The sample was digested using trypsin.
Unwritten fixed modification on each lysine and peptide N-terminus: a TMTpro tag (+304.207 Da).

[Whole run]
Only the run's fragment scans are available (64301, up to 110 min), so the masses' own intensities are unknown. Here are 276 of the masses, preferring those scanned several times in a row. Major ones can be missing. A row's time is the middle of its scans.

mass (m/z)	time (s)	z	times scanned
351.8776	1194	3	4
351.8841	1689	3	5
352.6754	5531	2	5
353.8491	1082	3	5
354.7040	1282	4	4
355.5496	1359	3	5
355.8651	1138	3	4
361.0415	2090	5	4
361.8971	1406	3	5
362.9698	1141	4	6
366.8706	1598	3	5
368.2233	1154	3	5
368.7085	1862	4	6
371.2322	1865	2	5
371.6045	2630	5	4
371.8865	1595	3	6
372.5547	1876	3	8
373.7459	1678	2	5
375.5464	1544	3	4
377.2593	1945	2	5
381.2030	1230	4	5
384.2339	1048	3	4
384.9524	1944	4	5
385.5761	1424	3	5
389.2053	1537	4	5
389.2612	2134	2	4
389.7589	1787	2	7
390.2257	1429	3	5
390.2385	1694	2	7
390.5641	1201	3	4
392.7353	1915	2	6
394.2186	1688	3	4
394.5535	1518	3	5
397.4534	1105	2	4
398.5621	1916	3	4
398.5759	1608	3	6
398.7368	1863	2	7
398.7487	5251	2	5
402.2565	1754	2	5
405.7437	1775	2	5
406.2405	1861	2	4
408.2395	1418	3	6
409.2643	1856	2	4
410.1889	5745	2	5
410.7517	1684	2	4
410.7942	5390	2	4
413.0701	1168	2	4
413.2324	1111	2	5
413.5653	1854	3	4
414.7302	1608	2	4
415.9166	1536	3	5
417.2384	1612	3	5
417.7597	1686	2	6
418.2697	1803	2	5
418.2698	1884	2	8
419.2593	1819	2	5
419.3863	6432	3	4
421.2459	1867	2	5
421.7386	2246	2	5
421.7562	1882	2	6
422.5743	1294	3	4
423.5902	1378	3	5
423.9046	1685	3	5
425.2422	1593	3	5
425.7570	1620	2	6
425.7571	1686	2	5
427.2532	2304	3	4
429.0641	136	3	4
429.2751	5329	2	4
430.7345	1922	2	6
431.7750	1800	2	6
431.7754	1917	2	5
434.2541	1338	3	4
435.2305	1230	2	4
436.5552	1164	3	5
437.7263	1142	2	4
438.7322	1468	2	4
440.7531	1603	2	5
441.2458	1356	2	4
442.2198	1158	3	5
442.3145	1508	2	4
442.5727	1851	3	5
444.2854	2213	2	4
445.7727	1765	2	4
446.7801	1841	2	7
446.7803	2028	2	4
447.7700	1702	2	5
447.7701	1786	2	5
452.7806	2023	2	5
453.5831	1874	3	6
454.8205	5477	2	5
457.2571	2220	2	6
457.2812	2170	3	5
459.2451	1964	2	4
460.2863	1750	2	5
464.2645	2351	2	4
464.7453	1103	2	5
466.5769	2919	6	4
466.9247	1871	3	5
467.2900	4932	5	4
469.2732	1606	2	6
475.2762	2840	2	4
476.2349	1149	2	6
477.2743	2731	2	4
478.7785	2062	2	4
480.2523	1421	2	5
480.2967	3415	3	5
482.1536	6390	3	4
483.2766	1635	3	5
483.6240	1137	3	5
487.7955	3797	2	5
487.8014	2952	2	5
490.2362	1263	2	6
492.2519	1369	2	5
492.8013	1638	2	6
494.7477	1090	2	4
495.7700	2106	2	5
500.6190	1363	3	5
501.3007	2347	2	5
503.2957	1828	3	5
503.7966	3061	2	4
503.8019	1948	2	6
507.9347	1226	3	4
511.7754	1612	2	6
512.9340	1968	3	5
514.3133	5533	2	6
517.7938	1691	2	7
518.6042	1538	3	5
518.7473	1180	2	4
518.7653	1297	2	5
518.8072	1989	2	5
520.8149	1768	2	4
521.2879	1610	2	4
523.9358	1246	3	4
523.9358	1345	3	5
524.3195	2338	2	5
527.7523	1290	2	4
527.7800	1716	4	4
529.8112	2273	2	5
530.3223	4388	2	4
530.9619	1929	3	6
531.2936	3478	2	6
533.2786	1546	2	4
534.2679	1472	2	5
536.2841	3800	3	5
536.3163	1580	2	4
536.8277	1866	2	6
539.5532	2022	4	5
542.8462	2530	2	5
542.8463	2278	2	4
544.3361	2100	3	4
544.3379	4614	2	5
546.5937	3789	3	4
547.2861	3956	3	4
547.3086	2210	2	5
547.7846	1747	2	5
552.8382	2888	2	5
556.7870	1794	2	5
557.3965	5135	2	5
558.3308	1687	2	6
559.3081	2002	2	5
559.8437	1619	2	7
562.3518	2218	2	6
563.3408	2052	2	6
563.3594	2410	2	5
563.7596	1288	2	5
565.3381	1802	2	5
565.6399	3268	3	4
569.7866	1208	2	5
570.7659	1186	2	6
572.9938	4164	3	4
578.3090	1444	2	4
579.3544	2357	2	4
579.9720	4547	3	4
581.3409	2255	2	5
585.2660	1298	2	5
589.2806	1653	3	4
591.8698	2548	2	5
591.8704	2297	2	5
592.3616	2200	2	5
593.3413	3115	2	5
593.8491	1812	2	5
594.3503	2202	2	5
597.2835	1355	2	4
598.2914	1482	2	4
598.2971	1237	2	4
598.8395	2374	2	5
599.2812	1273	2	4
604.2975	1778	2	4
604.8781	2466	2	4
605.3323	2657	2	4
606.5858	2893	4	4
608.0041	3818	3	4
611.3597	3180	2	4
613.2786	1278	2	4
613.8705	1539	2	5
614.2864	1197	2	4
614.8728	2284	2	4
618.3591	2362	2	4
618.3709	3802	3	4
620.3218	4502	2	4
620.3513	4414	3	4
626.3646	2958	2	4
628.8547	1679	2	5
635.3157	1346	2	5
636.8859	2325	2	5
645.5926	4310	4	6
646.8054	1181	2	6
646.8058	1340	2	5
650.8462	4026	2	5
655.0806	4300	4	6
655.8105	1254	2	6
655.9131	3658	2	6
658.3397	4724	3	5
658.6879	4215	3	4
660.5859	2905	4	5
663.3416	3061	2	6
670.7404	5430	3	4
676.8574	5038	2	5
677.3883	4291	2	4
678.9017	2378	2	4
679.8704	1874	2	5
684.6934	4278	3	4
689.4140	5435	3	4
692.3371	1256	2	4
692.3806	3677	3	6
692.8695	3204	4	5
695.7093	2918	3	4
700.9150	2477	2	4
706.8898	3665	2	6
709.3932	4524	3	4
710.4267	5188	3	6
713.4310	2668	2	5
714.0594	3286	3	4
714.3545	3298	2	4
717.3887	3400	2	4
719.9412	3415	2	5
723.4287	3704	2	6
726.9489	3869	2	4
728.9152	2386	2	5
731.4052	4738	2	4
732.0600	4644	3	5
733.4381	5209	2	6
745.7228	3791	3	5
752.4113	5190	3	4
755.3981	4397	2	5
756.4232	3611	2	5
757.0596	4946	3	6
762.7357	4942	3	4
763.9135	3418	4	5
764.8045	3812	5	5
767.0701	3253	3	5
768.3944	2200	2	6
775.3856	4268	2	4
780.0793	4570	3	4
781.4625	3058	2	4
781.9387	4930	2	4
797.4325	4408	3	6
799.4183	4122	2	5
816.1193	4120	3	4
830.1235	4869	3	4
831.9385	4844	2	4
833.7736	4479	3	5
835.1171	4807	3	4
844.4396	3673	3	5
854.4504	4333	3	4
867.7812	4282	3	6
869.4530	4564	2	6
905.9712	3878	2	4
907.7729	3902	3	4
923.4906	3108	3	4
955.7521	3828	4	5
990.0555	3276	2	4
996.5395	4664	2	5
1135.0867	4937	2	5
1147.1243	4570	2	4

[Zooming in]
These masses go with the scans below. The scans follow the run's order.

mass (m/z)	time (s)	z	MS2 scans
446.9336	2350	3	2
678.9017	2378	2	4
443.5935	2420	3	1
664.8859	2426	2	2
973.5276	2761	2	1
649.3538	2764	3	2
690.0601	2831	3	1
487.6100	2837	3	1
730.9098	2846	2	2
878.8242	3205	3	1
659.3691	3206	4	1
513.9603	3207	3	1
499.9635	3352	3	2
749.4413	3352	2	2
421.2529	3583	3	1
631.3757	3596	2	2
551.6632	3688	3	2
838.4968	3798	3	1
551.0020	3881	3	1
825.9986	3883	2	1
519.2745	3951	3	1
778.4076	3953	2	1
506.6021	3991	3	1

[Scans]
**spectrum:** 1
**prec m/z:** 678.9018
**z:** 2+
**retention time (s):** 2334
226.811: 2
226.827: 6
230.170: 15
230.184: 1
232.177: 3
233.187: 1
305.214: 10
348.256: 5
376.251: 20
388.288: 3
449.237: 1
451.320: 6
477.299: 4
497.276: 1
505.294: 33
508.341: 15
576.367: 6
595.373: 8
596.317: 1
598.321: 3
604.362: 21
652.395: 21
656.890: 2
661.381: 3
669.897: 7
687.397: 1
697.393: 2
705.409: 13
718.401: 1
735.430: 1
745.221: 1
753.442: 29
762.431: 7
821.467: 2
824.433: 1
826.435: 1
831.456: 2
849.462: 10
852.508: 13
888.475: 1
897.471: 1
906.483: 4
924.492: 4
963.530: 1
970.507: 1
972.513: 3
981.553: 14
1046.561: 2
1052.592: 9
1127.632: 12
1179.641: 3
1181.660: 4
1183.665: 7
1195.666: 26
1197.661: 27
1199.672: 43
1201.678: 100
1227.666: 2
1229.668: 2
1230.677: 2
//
Fragment annotation: 305.214 (tag ion), 348.256 (a1), 376.251 (b1), 451.320 (y1), 477.299 (a2), 505.294 (b2), 508.341 (y2), 576.367 (a3), 595.373 (y3), 604.362 (b3), 652.395 (y4), 669.897 (prec-H2O++), 687.397 (b4-H2O), 705.409 (b4), 735.430 (y5-H2O), 753.442 (y5), 762.431 (b5), 821.467 (a6), 831.456 (b6-H2O), 849.462 (b6), 852.508 (y6), 888.475 (b7-H2O), 906.483 (b7), 981.553 (y7)
Leading candidate: AEVTGSGK
Probability: 99%

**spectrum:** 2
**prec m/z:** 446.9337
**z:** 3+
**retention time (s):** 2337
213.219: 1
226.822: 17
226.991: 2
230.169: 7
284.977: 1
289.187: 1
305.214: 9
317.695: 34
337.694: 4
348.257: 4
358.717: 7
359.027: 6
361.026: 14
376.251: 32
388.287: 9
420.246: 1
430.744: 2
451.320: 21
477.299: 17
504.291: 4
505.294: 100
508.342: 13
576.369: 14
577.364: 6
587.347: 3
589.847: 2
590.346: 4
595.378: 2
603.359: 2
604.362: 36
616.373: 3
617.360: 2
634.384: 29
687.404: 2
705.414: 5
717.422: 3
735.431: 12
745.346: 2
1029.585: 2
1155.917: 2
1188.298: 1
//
Against scan 1, the neutral mass is about 18.01 Da lighter. Recurring here: scan 1's b1, b2, b3, b4, y1 and y2. Shifted by that mass: scan 1's y3 to 577.364, y4 to 634.384, y5 to 735.431.
Fragment annotation: 289.187 (y3++), 305.214 (tag ion), 317.695 (y4++), 348.257 (a1), 376.251 (b1), 451.320 (y1), 477.299 (a2), 505.294 (b2), 508.342 (y2), 576.369 (a3), 577.364 (y3), 604.362 (b3), 616.373 (y4-H2O), 617.360 (y4-NH3), 634.384 (y4), 687.404 (b4-H2O), 705.414 (b4), 717.422 (y5-H2O), 735.431 (y5)
Leading candidate: AEVTGS(-h2o)GK
Probability: 90%

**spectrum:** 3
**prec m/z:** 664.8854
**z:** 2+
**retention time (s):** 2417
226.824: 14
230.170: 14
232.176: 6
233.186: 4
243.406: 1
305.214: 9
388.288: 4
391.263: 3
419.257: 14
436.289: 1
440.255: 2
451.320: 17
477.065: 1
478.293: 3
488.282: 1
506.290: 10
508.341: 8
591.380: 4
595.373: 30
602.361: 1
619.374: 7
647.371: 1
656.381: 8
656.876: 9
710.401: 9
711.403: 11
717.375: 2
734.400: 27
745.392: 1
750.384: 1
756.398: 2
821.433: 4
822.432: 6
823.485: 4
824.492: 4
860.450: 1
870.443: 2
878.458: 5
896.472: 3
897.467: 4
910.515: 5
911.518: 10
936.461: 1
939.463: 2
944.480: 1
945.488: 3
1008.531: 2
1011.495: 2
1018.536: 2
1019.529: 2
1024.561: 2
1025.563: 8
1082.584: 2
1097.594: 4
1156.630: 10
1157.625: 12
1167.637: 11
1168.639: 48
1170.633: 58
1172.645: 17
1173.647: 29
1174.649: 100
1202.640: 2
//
Fragment annotation: 305.214 (tag ion), 391.263 (a1), 419.257 (b1), 451.320 (y1), 478.293 (a2), 488.282 (b2-H2O), 506.290 (b2), 508.341 (y2), 591.380 (a3), 595.373 (y3), 619.374 (b3), 710.401 (y4), 717.375 (b4-NH3), 734.400 (b4), 821.433 (b5), 823.485 (y5), 860.450 (b6-H2O), 878.458 (b6), 910.515 (y6)
Leading candidate: NSLDSGK
Probability: 99%

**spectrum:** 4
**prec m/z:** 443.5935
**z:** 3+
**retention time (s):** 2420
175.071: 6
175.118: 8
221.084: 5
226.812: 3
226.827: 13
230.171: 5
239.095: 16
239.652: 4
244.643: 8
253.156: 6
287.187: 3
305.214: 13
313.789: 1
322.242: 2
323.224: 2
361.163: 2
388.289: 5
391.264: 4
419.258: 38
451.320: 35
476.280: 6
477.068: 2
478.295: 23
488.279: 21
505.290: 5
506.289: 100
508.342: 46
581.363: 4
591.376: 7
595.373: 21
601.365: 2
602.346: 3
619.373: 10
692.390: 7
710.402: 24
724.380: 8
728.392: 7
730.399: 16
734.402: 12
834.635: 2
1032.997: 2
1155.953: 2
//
The same neutral mass as scan 3, at another charge and at about the same time. Shared peaks include that scan's b1, b2, b3, b4, y1, y2, y3 and y4.
Fragment annotation: 305.214 (tag ion), 391.264 (a1), 419.258 (b1), 451.320 (y1), 478.295 (a2), 488.279 (b2-H2O), 506.289 (b2), 508.342 (y2), 591.376 (a3), 595.373 (y3), 601.365 (b3-H2O), 602.346 (b3-NH3), 619.373 (b3), 692.390 (y4-H2O), 710.402 (y4), 734.402 (b4)
Leading candidate: NSLDSGK
Probability: 99%

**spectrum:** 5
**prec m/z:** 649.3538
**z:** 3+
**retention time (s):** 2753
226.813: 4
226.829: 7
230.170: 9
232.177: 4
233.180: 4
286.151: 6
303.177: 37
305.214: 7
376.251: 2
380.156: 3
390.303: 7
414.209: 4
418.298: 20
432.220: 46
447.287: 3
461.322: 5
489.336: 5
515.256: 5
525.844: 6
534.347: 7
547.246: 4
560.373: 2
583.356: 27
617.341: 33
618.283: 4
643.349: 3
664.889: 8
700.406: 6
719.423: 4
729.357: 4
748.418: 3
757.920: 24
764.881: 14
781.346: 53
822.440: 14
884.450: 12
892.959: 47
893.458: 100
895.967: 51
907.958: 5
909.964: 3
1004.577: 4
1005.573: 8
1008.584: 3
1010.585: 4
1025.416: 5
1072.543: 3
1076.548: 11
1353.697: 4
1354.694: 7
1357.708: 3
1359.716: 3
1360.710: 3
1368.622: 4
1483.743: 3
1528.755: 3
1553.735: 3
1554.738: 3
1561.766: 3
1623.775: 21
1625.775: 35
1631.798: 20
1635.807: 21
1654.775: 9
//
Fragment annotation: 286.151 (y2-NH3), 303.177 (y2), 305.214 (tag ion), 390.303 (a1), 414.209 (y3-H2O), 418.298 (b1), 432.220 (y3), 461.322 (b3++), 489.336 (b2), 525.844 (b4++), 547.246 (y4), 583.356 (b5++), 618.283 (y5), 643.349 (prec-H2O+++), 664.889 (b6++), 700.406 (b7++), 729.357 (y9++), 748.418 (int AKED), 757.920 (b8++), 764.881 (y10++), 781.346 (y6), 822.440 (b9++), 1025.416 (y8), 1528.755 (y10)
Leading candidate: IAKEDYADEQR
Probability: 99%

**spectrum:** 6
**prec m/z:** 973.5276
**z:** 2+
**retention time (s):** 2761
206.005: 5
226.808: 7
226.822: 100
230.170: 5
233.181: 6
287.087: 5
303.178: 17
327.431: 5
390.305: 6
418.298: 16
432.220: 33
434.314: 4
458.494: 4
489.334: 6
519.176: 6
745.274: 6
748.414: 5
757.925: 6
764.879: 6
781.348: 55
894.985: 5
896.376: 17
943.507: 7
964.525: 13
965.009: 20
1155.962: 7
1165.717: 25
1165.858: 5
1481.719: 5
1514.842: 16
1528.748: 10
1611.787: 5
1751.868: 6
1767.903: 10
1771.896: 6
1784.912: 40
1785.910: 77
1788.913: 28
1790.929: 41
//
The same neutral mass as scan 5, in a different charge state and at about the same time. The peaks in common include that scan's b1, b2, b8++, y2, y3, y6, y10 and y10++.
Fragment annotation: 303.178 (y2), 390.305 (a1), 418.298 (b1), 432.220 (y3), 489.334 (b2), 748.414 (int AKED), 757.925 (b8++), 764.879 (y10++), 781.348 (y6), 896.376 (y7), 964.525 (prec-H2O++), 965.009 (prec-NH3++), 1165.717 (b5), 1514.842 (b8), 1528.748 (y10)
Leading candidate: IAKEDYADEQR
Probability: 99%

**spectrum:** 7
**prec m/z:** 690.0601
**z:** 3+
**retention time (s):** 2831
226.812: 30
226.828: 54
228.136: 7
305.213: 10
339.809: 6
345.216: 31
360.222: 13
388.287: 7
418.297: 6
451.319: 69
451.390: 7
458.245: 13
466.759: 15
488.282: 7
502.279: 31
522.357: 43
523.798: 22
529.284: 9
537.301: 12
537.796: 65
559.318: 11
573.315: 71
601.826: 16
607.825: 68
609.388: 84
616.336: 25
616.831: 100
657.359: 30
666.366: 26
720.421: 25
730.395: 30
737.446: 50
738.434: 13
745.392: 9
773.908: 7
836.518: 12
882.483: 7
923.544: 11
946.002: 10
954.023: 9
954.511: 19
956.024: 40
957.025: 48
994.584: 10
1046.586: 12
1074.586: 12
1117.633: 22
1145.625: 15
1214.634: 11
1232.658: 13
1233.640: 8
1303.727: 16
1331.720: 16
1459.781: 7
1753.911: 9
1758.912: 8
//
Fragment annotation: 228.136 (int VQ), 305.213 (tag ion), 345.216 (b3++), 360.222 (y4-H2O++), 451.319 (y1), 458.245 (b5-NH3++), 466.759 (b5++), 502.279 (b6++), 522.357 (y2), 529.284 (b7-NH3++), 537.796 (b7++), 573.315 (b8++), 607.825 (b9-H2O++), 609.388 (y3), 616.831 (b9++), 657.359 (b10-H2O++), 666.366 (b10++), 720.421 (y4-NH3), 730.395 (b11++), 737.446 (y4), 773.908 (b12++), 836.518 (y5), 923.544 (y6), 994.584 (y7), 1046.586 (a7), 1074.586 (b7), 1117.633 (a8), 1145.625 (b8), 1214.634 (b9-H2O), 1232.658 (b9), 1303.727 (a10), 1331.720 (b10), 1459.781 (b11)
Leading candidate: RLN(deam)NEAAASVQSAK
Probability: 90%
Alternative assignments: RLNN(deam)EAAASVQSAK [5%]

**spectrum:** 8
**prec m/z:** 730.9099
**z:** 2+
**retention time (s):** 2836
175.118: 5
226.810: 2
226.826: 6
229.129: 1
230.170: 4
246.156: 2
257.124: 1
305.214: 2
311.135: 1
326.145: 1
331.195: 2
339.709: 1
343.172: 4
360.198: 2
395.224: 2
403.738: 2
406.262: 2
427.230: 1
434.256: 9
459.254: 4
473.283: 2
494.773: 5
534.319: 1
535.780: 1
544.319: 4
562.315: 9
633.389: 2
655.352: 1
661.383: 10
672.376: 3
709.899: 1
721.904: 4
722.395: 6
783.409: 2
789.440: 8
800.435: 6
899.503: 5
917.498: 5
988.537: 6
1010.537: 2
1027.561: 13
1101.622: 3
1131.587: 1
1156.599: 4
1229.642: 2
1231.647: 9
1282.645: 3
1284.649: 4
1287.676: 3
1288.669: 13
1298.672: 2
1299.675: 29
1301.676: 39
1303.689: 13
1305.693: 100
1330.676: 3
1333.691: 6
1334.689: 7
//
Fragment annotation: 175.118 (y1), 229.129 (y2-NH3), 246.156 (y2), 305.214 (tag ion), 343.172 (y3-NH3), 360.198 (y3), 406.262 (a1), 427.230 (int VQQA), 434.256 (b1), 473.283 (y4), 534.319 (a2), 544.319 (y5), 562.315 (b2), 633.389 (a3), 655.352 (y6-NH3), 661.383 (b3), 672.376 (y6), 721.904 (prec-H2O++), 722.395 (prec-NH3++), 783.409 (y7-NH3), 789.440 (b4), 800.435 (y7), 899.503 (y8), 917.498 (b5), 988.537 (b6), 1010.537 (y9-NH3), 1027.561 (y9), 1101.622 (b7)
Leading candidate: EQVQQALNAR
Probability: 99%

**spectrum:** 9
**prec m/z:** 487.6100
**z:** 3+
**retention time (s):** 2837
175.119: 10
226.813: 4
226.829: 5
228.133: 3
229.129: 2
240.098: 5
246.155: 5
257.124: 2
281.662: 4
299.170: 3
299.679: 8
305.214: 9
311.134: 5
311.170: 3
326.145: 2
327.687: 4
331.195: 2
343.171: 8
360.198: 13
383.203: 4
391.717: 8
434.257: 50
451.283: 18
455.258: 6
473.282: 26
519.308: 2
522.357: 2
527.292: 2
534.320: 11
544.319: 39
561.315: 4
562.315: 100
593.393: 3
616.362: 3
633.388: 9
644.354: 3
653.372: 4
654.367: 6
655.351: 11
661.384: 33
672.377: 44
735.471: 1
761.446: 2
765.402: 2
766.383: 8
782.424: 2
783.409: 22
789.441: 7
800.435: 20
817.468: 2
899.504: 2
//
Same neutral mass as scan 8, in a different charge state and at about the same time. The peaks in common include scan 8's y1, y2, y3, y4, y5, y6, y7 and y8.
Fragment annotation: 175.119 (y1), 228.133 (int QV), 229.129 (y2-NH3), 246.155 (y2), 257.124 (int QQ), 299.170 (int ALN), 305.214 (tag ion), 343.171 (y3-NH3), 360.198 (y3), 434.257 (b1), 473.282 (y4), 527.292 (y5-NH3), 534.320 (a2), 544.319 (y5), 562.315 (b2), 633.388 (a3), 644.354 (b3-NH3), 655.351 (y6-NH3), 661.384 (b3), 672.377 (y6), 761.446 (a4), 783.409 (y7-NH3), 789.441 (b4), 800.435 (y7), 899.504 (y8)
Leading candidate: EQVQQALNAR
Probability: 99%

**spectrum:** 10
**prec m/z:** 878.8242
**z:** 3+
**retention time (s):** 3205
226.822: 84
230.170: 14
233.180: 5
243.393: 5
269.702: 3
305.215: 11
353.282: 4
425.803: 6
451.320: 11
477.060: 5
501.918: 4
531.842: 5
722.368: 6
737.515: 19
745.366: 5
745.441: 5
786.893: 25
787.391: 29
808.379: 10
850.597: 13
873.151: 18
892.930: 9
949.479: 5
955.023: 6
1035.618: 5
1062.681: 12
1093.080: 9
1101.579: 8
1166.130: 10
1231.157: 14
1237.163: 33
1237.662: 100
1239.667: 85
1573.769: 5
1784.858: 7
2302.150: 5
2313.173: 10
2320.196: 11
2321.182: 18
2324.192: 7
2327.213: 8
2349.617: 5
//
Fragment annotation: 305.215 (tag ion), 425.803 (b2++), 451.320 (y1), 531.842 (b4++), 722.368 (y10++), 737.515 (b1), 786.893 (y11++), 787.391 (y11++ M+1), 850.597 (b2), 873.151 (prec-NH3+++), 892.930 (y13++), 949.479 (y14++), 1062.681 (b4), 1784.858 (y13)
Leading candidate: KLPDESSGAREEFEK
Probability: 90%

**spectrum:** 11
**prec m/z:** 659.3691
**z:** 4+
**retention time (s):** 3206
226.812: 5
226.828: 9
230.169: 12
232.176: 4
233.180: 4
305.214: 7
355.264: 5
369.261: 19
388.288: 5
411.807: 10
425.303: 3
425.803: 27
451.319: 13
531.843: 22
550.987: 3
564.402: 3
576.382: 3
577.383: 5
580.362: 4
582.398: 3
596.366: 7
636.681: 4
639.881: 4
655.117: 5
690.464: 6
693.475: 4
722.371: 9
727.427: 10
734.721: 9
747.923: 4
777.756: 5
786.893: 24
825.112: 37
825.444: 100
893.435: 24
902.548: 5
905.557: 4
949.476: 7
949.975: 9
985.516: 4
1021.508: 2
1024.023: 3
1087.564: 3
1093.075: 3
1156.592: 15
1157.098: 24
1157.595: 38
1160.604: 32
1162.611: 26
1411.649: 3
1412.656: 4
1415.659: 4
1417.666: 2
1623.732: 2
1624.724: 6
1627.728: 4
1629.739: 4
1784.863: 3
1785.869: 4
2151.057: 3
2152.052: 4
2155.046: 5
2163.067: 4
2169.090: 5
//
The same neutral mass as scan 10, at another charge and at about the same time. Recurring here: scan 10's b2++, b4++, y1, y10++, y11++, y13 and y14++.
Fragment annotation: 305.214 (tag ion), 369.261 (b1++), 425.803 (b2++), 451.319 (y1), 531.843 (b4++), 580.362 (y2), 596.366 (b5++), 636.681 (b12+++), 639.881 (b6++), 655.117 (prec-NH3++++), 722.371 (y10++), 727.427 (y3), 786.893 (y11++), 949.476 (y14++), 949.975 (y14++ M+1), 985.516 (y5), 1784.863 (y13), 1785.869 (y13 M+1)
Leading candidate: KLPDESSGAREEFEK
Probability: 99%

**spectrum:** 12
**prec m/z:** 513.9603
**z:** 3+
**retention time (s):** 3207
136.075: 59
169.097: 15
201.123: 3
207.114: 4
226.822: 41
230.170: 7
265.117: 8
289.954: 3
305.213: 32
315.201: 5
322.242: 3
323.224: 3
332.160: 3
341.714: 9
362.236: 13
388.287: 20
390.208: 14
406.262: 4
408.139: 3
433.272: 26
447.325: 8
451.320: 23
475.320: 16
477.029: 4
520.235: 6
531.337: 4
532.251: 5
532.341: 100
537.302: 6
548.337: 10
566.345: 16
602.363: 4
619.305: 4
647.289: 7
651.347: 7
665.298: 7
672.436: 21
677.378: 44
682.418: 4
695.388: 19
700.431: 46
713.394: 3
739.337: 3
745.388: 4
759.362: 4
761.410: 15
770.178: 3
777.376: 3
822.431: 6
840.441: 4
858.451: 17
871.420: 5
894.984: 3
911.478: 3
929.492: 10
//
Fragment annotation: none made
Leading candidate: not identified

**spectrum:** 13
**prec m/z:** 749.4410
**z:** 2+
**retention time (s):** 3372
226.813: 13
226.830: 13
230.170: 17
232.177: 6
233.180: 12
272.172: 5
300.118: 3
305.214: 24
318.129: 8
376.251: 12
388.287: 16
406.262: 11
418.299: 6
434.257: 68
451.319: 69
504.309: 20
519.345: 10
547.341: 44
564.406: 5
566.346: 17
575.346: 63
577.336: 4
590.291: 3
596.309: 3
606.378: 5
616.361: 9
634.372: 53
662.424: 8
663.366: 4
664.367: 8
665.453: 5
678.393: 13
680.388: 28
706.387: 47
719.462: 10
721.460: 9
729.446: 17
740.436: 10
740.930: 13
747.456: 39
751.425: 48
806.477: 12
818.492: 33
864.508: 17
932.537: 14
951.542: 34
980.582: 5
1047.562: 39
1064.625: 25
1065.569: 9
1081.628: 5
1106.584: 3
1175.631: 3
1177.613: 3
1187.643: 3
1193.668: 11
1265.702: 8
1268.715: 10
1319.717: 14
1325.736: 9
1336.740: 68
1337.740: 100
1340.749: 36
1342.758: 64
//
Fragment annotation: 305.214 (tag ion), 406.262 (a1), 434.257 (b1), 451.319 (y1), 519.345 (a2), 547.341 (b2), 566.346 (y2), 606.378 (a3), 616.361 (b3-H2O), 634.372 (b3), 663.366 (y3-NH3), 680.388 (y3), 719.462 (a4), 729.446 (b4-H2O), 740.436 (prec-H2O++), 740.930 (prec-NH3++), 747.456 (b4), 751.425 (y4), 818.492 (b5), 864.508 (y5), 932.537 (b6), 951.542 (y6), 1047.562 (b7), 1064.625 (y7)
Leading candidate: EISIANDK
Probability: 99%

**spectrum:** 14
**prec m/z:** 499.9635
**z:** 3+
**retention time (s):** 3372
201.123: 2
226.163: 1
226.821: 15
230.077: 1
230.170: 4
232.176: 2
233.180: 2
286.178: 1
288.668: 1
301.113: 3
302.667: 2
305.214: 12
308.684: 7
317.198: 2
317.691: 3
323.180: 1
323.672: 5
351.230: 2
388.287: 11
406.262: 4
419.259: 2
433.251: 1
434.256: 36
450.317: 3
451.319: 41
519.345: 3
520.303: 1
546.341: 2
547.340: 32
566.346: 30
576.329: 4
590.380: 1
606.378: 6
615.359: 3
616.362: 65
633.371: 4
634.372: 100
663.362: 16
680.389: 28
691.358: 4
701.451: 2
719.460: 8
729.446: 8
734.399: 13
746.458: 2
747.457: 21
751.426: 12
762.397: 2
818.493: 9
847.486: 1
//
The same neutral mass as scan 13, in a different charge state and at about the same time. The peaks in common include that scan's b2, b3, b4, b5, y1, y2, y3 and y4.
Fragment annotation: 201.123 (int IS), 226.163 (y1++), 230.077 (int ND), 301.113 (int AND), 305.214 (tag ion), 406.262 (a1), 434.256 (b1), 451.319 (y1), 519.345 (a2), 547.340 (b2), 566.346 (y2), 606.378 (a3), 616.362 (b3-H2O), 634.372 (b3), 663.362 (y3-NH3), 680.389 (y3), 719.460 (a4), 729.446 (b4-H2O), 734.399 (y4-NH3), 747.457 (b4), 751.426 (y4), 818.493 (b5), 847.486 (y5-NH3)
Leading candidate: EISIANDK
Probability: 99%

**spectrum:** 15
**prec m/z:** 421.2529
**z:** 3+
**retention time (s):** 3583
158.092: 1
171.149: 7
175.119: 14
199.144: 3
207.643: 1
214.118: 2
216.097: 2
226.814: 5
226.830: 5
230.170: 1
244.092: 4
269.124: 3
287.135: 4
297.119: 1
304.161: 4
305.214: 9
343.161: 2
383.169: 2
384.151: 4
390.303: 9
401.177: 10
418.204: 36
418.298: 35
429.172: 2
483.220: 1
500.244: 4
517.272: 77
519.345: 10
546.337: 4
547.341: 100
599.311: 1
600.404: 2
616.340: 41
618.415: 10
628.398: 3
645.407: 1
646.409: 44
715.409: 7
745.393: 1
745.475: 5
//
Fragment annotation: 158.092 (y1-NH3), 171.149 (int VV-CO), 175.119 (y1), 199.144 (int VV), 214.118 (int VN), 216.097 (int NE-CO), 244.092 (int NE), 287.135 (y2-NH3), 304.161 (y2), 305.214 (tag ion), 343.161 (int VNE), 390.303 (a1), 401.177 (y3-NH3), 418.204 (y3), 418.298 (b1), 500.244 (y4-NH3), 517.272 (y4), 519.345 (a2), 547.341 (b2), 599.311 (y5-NH3), 616.340 (y5), 618.415 (a3), 628.398 (b3-H2O), 646.409 (b3), 715.409 (y6), 745.475 (b4)
Leading candidate: LEVVVNER
Probability: 99%

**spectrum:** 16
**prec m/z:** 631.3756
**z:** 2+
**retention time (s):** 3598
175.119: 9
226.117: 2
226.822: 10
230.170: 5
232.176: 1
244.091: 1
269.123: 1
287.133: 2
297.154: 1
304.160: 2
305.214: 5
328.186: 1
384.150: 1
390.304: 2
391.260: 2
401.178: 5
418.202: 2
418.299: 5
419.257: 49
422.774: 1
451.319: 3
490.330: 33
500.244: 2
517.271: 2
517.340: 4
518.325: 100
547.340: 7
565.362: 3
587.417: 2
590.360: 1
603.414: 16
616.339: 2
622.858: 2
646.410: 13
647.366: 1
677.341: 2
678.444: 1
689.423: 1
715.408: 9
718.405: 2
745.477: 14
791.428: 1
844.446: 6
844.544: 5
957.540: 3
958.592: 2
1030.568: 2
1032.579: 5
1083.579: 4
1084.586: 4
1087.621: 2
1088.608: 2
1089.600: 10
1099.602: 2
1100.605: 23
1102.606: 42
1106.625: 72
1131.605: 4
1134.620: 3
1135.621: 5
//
The same neutral mass as scan 15, at another charge and at about the same time. Shared peaks include that scan's b3, b4, y1, y2, y3, y4, y5 and y6.
Fragment annotation: 175.119 (y1), 287.133 (y2-NH3), 304.160 (y2), 305.214 (tag ion), 390.304 (a1), 401.178 (y3-NH3), 418.202 (y3), 418.299 (b1), 500.244 (y4-NH3), 517.271 (y4), 547.340 (b2), 616.339 (y5), 622.858 (prec-NH3++), 646.410 (b3), 715.408 (y6), 745.477 (b4), 844.446 (y7), 844.544 (b5), 958.592 (b6), 1087.621 (b7)
Leading candidate: LEVVVNER
Probability: 99%

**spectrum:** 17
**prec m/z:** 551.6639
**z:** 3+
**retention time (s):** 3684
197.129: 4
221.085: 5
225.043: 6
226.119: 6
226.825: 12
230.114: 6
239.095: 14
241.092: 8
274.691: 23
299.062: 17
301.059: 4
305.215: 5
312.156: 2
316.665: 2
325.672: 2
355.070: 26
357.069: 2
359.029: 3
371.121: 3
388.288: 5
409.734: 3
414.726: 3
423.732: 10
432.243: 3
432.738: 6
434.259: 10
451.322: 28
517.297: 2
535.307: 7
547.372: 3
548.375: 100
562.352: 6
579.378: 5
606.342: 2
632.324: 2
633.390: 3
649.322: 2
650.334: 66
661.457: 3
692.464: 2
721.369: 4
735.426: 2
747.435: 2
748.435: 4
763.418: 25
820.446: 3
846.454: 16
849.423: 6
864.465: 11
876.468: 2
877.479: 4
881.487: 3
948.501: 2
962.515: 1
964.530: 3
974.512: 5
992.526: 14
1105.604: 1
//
Fragment annotation: 230.114 (int TQ), 274.691 (y2++), 305.215 (tag ion), 434.259 (b1), 451.322 (y1), 517.297 (b2-H2O), 535.307 (b2), 548.375 (y2), 632.324 (b3-H2O), 650.334 (b3), 661.457 (y3), 735.426 (a4), 763.418 (b4), 846.454 (b5-H2O), 864.465 (b5), 964.530 (a6), 974.512 (b6-H2O), 992.526 (b6), 1105.604 (b7)
Leading candidate: ETDLTQIPK
Probability: 99%

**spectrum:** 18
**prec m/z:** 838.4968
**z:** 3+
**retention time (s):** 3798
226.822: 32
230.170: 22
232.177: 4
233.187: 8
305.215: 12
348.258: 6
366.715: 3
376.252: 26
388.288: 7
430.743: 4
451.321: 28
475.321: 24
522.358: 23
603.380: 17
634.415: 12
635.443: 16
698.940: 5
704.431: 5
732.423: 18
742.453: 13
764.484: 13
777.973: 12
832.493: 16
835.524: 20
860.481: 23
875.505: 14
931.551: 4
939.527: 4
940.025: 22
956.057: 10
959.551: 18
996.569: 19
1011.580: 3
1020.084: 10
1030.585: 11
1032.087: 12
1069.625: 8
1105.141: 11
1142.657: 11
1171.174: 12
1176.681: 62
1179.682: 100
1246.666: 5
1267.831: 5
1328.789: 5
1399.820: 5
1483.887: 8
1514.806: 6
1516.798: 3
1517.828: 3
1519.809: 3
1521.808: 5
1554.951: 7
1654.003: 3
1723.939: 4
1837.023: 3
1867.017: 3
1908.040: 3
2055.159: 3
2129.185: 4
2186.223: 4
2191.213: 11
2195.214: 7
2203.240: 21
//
Fragment annotation: 305.215 (tag ion), 348.258 (a1), 376.252 (b1), 451.321 (y1), 475.321 (b2), 522.358 (y2), 603.380 (b3), 634.415 (y6++), 635.443 (y3), 698.940 (y7++), 704.431 (a4), 732.423 (b4), 742.453 (y8++), 764.484 (y4), 777.973 (y9++), 832.493 (prec-H2O+++), 835.524 (y5), 860.481 (b5), 875.505 (b11++), 931.551 (a6), 940.025 (b12++), 956.057 (y12++), 959.551 (b6), 996.569 (b13++), 1011.580 (y13-NH3++), 1020.084 (y13++), 1030.585 (b7), 1032.087 (b14++), 1069.625 (y14++), 1246.666 (b9), 1267.831 (y6), 1554.951 (y9), 1654.003 (y10)
Leading candidate: AVQEQVASEKAELAK
Probability: 99%

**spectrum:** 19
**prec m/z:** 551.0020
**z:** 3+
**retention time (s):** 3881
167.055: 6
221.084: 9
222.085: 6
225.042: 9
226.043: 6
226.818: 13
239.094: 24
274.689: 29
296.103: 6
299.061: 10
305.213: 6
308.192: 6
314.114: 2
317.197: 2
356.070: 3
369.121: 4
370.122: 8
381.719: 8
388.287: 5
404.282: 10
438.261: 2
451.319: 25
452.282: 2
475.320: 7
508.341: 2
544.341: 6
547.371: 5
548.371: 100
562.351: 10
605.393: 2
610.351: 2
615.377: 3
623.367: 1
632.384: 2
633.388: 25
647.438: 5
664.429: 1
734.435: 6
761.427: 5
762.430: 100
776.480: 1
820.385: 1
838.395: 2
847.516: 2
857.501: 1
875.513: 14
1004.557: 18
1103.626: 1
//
Fragment annotation: 274.689 (y2++), 305.213 (tag ion), 404.282 (b1), 451.319 (y1), 475.320 (b2), 544.341 (b3-H2O), 548.371 (y2), 562.351 (b3), 605.393 (a4), 615.377 (b4-H2O), 633.388 (b4), 647.438 (y3), 734.435 (a5), 762.430 (b5), 776.480 (y4), 847.516 (a6), 857.501 (b6-H2O), 875.513 (b6), 1004.557 (b7), 1103.626 (b8)
Leading candidate: VASAEIEVPK
Probability: 99%

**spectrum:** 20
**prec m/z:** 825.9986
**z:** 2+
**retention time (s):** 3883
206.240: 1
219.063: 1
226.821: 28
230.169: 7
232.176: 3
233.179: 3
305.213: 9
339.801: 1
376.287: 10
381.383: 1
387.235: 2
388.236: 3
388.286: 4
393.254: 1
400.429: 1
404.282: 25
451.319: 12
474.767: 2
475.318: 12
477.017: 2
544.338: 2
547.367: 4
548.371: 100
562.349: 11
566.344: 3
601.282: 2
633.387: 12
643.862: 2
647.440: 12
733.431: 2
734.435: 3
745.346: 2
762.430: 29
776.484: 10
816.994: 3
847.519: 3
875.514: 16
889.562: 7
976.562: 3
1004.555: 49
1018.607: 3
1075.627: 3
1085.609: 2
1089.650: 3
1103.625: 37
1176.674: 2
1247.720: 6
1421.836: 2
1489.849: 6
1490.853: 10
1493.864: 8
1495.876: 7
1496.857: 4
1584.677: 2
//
The same neutral mass as scan 19, at another charge and at about the same time. Shared peaks include scan 19's b5, b6, b7, b8, y1, y2, y3 and y4.
Fragment annotation: 305.213 (tag ion), 376.287 (a1), 404.282 (b1), 451.319 (y1), 475.318 (b2), 544.338 (b3-H2O), 548.371 (y2), 562.349 (b3), 633.387 (b4), 647.440 (y3), 734.435 (a5), 762.430 (b5), 776.484 (y4), 816.994 (prec-H2O++), 847.519 (a6), 875.514 (b6), 889.562 (y5), 976.562 (a7), 1004.555 (b7), 1018.607 (y6), 1075.627 (a8), 1085.609 (b8-H2O), 1089.650 (y7), 1103.625 (b8), 1176.674 (y8), 1247.720 (y9)
Leading candidate: VASAEIEVPK
Probability: 99%

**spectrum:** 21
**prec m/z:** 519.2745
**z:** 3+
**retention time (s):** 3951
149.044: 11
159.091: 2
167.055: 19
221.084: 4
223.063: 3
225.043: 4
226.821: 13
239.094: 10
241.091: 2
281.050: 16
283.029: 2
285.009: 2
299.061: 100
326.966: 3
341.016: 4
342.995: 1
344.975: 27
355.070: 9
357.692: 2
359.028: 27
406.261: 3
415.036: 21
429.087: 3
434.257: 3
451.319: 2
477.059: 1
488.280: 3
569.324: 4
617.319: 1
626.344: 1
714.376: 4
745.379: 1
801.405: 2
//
Fragment annotation: 159.091 (imm. W), 357.692 (y6++), 406.261 (b1), 488.280 (y4), 569.324 (b2), 617.319 (y5), 714.376 (y6), 801.405 (y7)
Leading candidate: TYWSPEAIER
Probability: 90%

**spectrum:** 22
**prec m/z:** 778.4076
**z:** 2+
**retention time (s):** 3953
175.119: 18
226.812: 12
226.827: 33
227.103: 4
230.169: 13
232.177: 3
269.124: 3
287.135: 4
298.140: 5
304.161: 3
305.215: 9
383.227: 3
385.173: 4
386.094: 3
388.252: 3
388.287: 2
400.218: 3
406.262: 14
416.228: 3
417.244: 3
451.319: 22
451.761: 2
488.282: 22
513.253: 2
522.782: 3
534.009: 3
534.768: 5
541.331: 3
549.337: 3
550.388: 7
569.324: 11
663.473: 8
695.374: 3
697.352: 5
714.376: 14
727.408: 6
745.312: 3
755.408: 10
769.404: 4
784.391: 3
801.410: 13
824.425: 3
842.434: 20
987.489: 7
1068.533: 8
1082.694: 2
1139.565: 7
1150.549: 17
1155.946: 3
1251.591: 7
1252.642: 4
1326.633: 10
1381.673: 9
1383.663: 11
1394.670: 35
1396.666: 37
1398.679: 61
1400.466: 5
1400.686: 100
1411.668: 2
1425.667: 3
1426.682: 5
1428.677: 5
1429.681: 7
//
The same neutral mass as scan 21, at another charge and at about the same time. The peaks in common include that scan's b1, b2, y4, y6 and y7.
Fragment annotation: 175.119 (y1), 287.135 (y2-NH3), 298.140 (int PEA), 304.161 (y2), 305.215 (tag ion), 385.173 (int SPEA), 400.218 (y3-NH3), 406.262 (b1), 417.244 (y3), 488.282 (y4), 541.331 (a2), 569.324 (b2), 697.352 (y6-NH3), 714.376 (y6), 727.408 (a3), 755.408 (b3), 769.404 (prec-H2O++), 801.410 (y7), 824.425 (b4-H2O), 842.434 (b4), 987.489 (y8), 1068.533 (b6), 1139.565 (b7), 1150.549 (y9), 1252.642 (b8)
Leading candidate: TYWSPEAIER
Probability: 99%

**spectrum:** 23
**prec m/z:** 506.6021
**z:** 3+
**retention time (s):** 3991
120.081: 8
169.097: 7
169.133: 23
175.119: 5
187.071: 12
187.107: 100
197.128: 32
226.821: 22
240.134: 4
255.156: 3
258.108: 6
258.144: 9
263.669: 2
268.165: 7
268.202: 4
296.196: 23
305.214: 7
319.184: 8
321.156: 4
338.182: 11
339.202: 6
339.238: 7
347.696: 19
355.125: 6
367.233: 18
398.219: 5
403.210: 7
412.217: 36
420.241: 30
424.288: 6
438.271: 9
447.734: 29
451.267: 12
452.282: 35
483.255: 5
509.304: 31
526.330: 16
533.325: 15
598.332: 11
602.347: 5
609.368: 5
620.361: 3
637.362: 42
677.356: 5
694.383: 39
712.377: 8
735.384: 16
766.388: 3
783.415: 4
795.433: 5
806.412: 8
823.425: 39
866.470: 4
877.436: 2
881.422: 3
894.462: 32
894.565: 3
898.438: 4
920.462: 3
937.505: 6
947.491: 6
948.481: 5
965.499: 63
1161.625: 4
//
Fragment annotation: 120.081 (imm. F), 175.119 (y1), 305.214 (tag ion), 321.156 (y2-NH3), 338.182 (y2), 420.241 (b1), 451.267 (y3), 533.325 (b2), 598.332 (y4), 602.347 (b3-H2O), 620.361 (b3), 712.377 (y5), 735.384 (b4), 766.388 (y6-NH3), 783.415 (y6), 881.422 (y7-NH3), 898.438 (y7), 920.462 (b6)
Leading candidate: DISDANFIYR
Probability: 99%

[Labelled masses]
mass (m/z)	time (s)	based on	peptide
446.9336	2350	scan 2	AEVTGS(-h2o)GK
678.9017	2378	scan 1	AEVTGSGK
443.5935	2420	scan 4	NSLDSGK
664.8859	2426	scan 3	NSLDSGK
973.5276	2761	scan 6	IAKEDYADEQR
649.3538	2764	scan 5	IAKEDYADEQR
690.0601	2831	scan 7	RLN(deam)NEAAASVQSAK (site uncertain)
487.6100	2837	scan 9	EQVQQALNAR
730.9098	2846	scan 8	EQVQQALNAR
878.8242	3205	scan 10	KLPDESSGAREEFEK
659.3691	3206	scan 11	KLPDESSGAREEFEK
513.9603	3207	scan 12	unassigned
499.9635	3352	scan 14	EISIANDK
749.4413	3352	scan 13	EISIANDK
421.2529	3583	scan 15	LEVVVNER
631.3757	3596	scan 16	LEVVVNER
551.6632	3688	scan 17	ETDLTQIPK
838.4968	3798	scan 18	AVQEQVASEKAELAK
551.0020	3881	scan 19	VASAEIEVPK
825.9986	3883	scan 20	VASAEIEVPK
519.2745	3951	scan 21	TYWSPEAIER
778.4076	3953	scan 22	TYWSPEAIER
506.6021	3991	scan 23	DISDANFIYR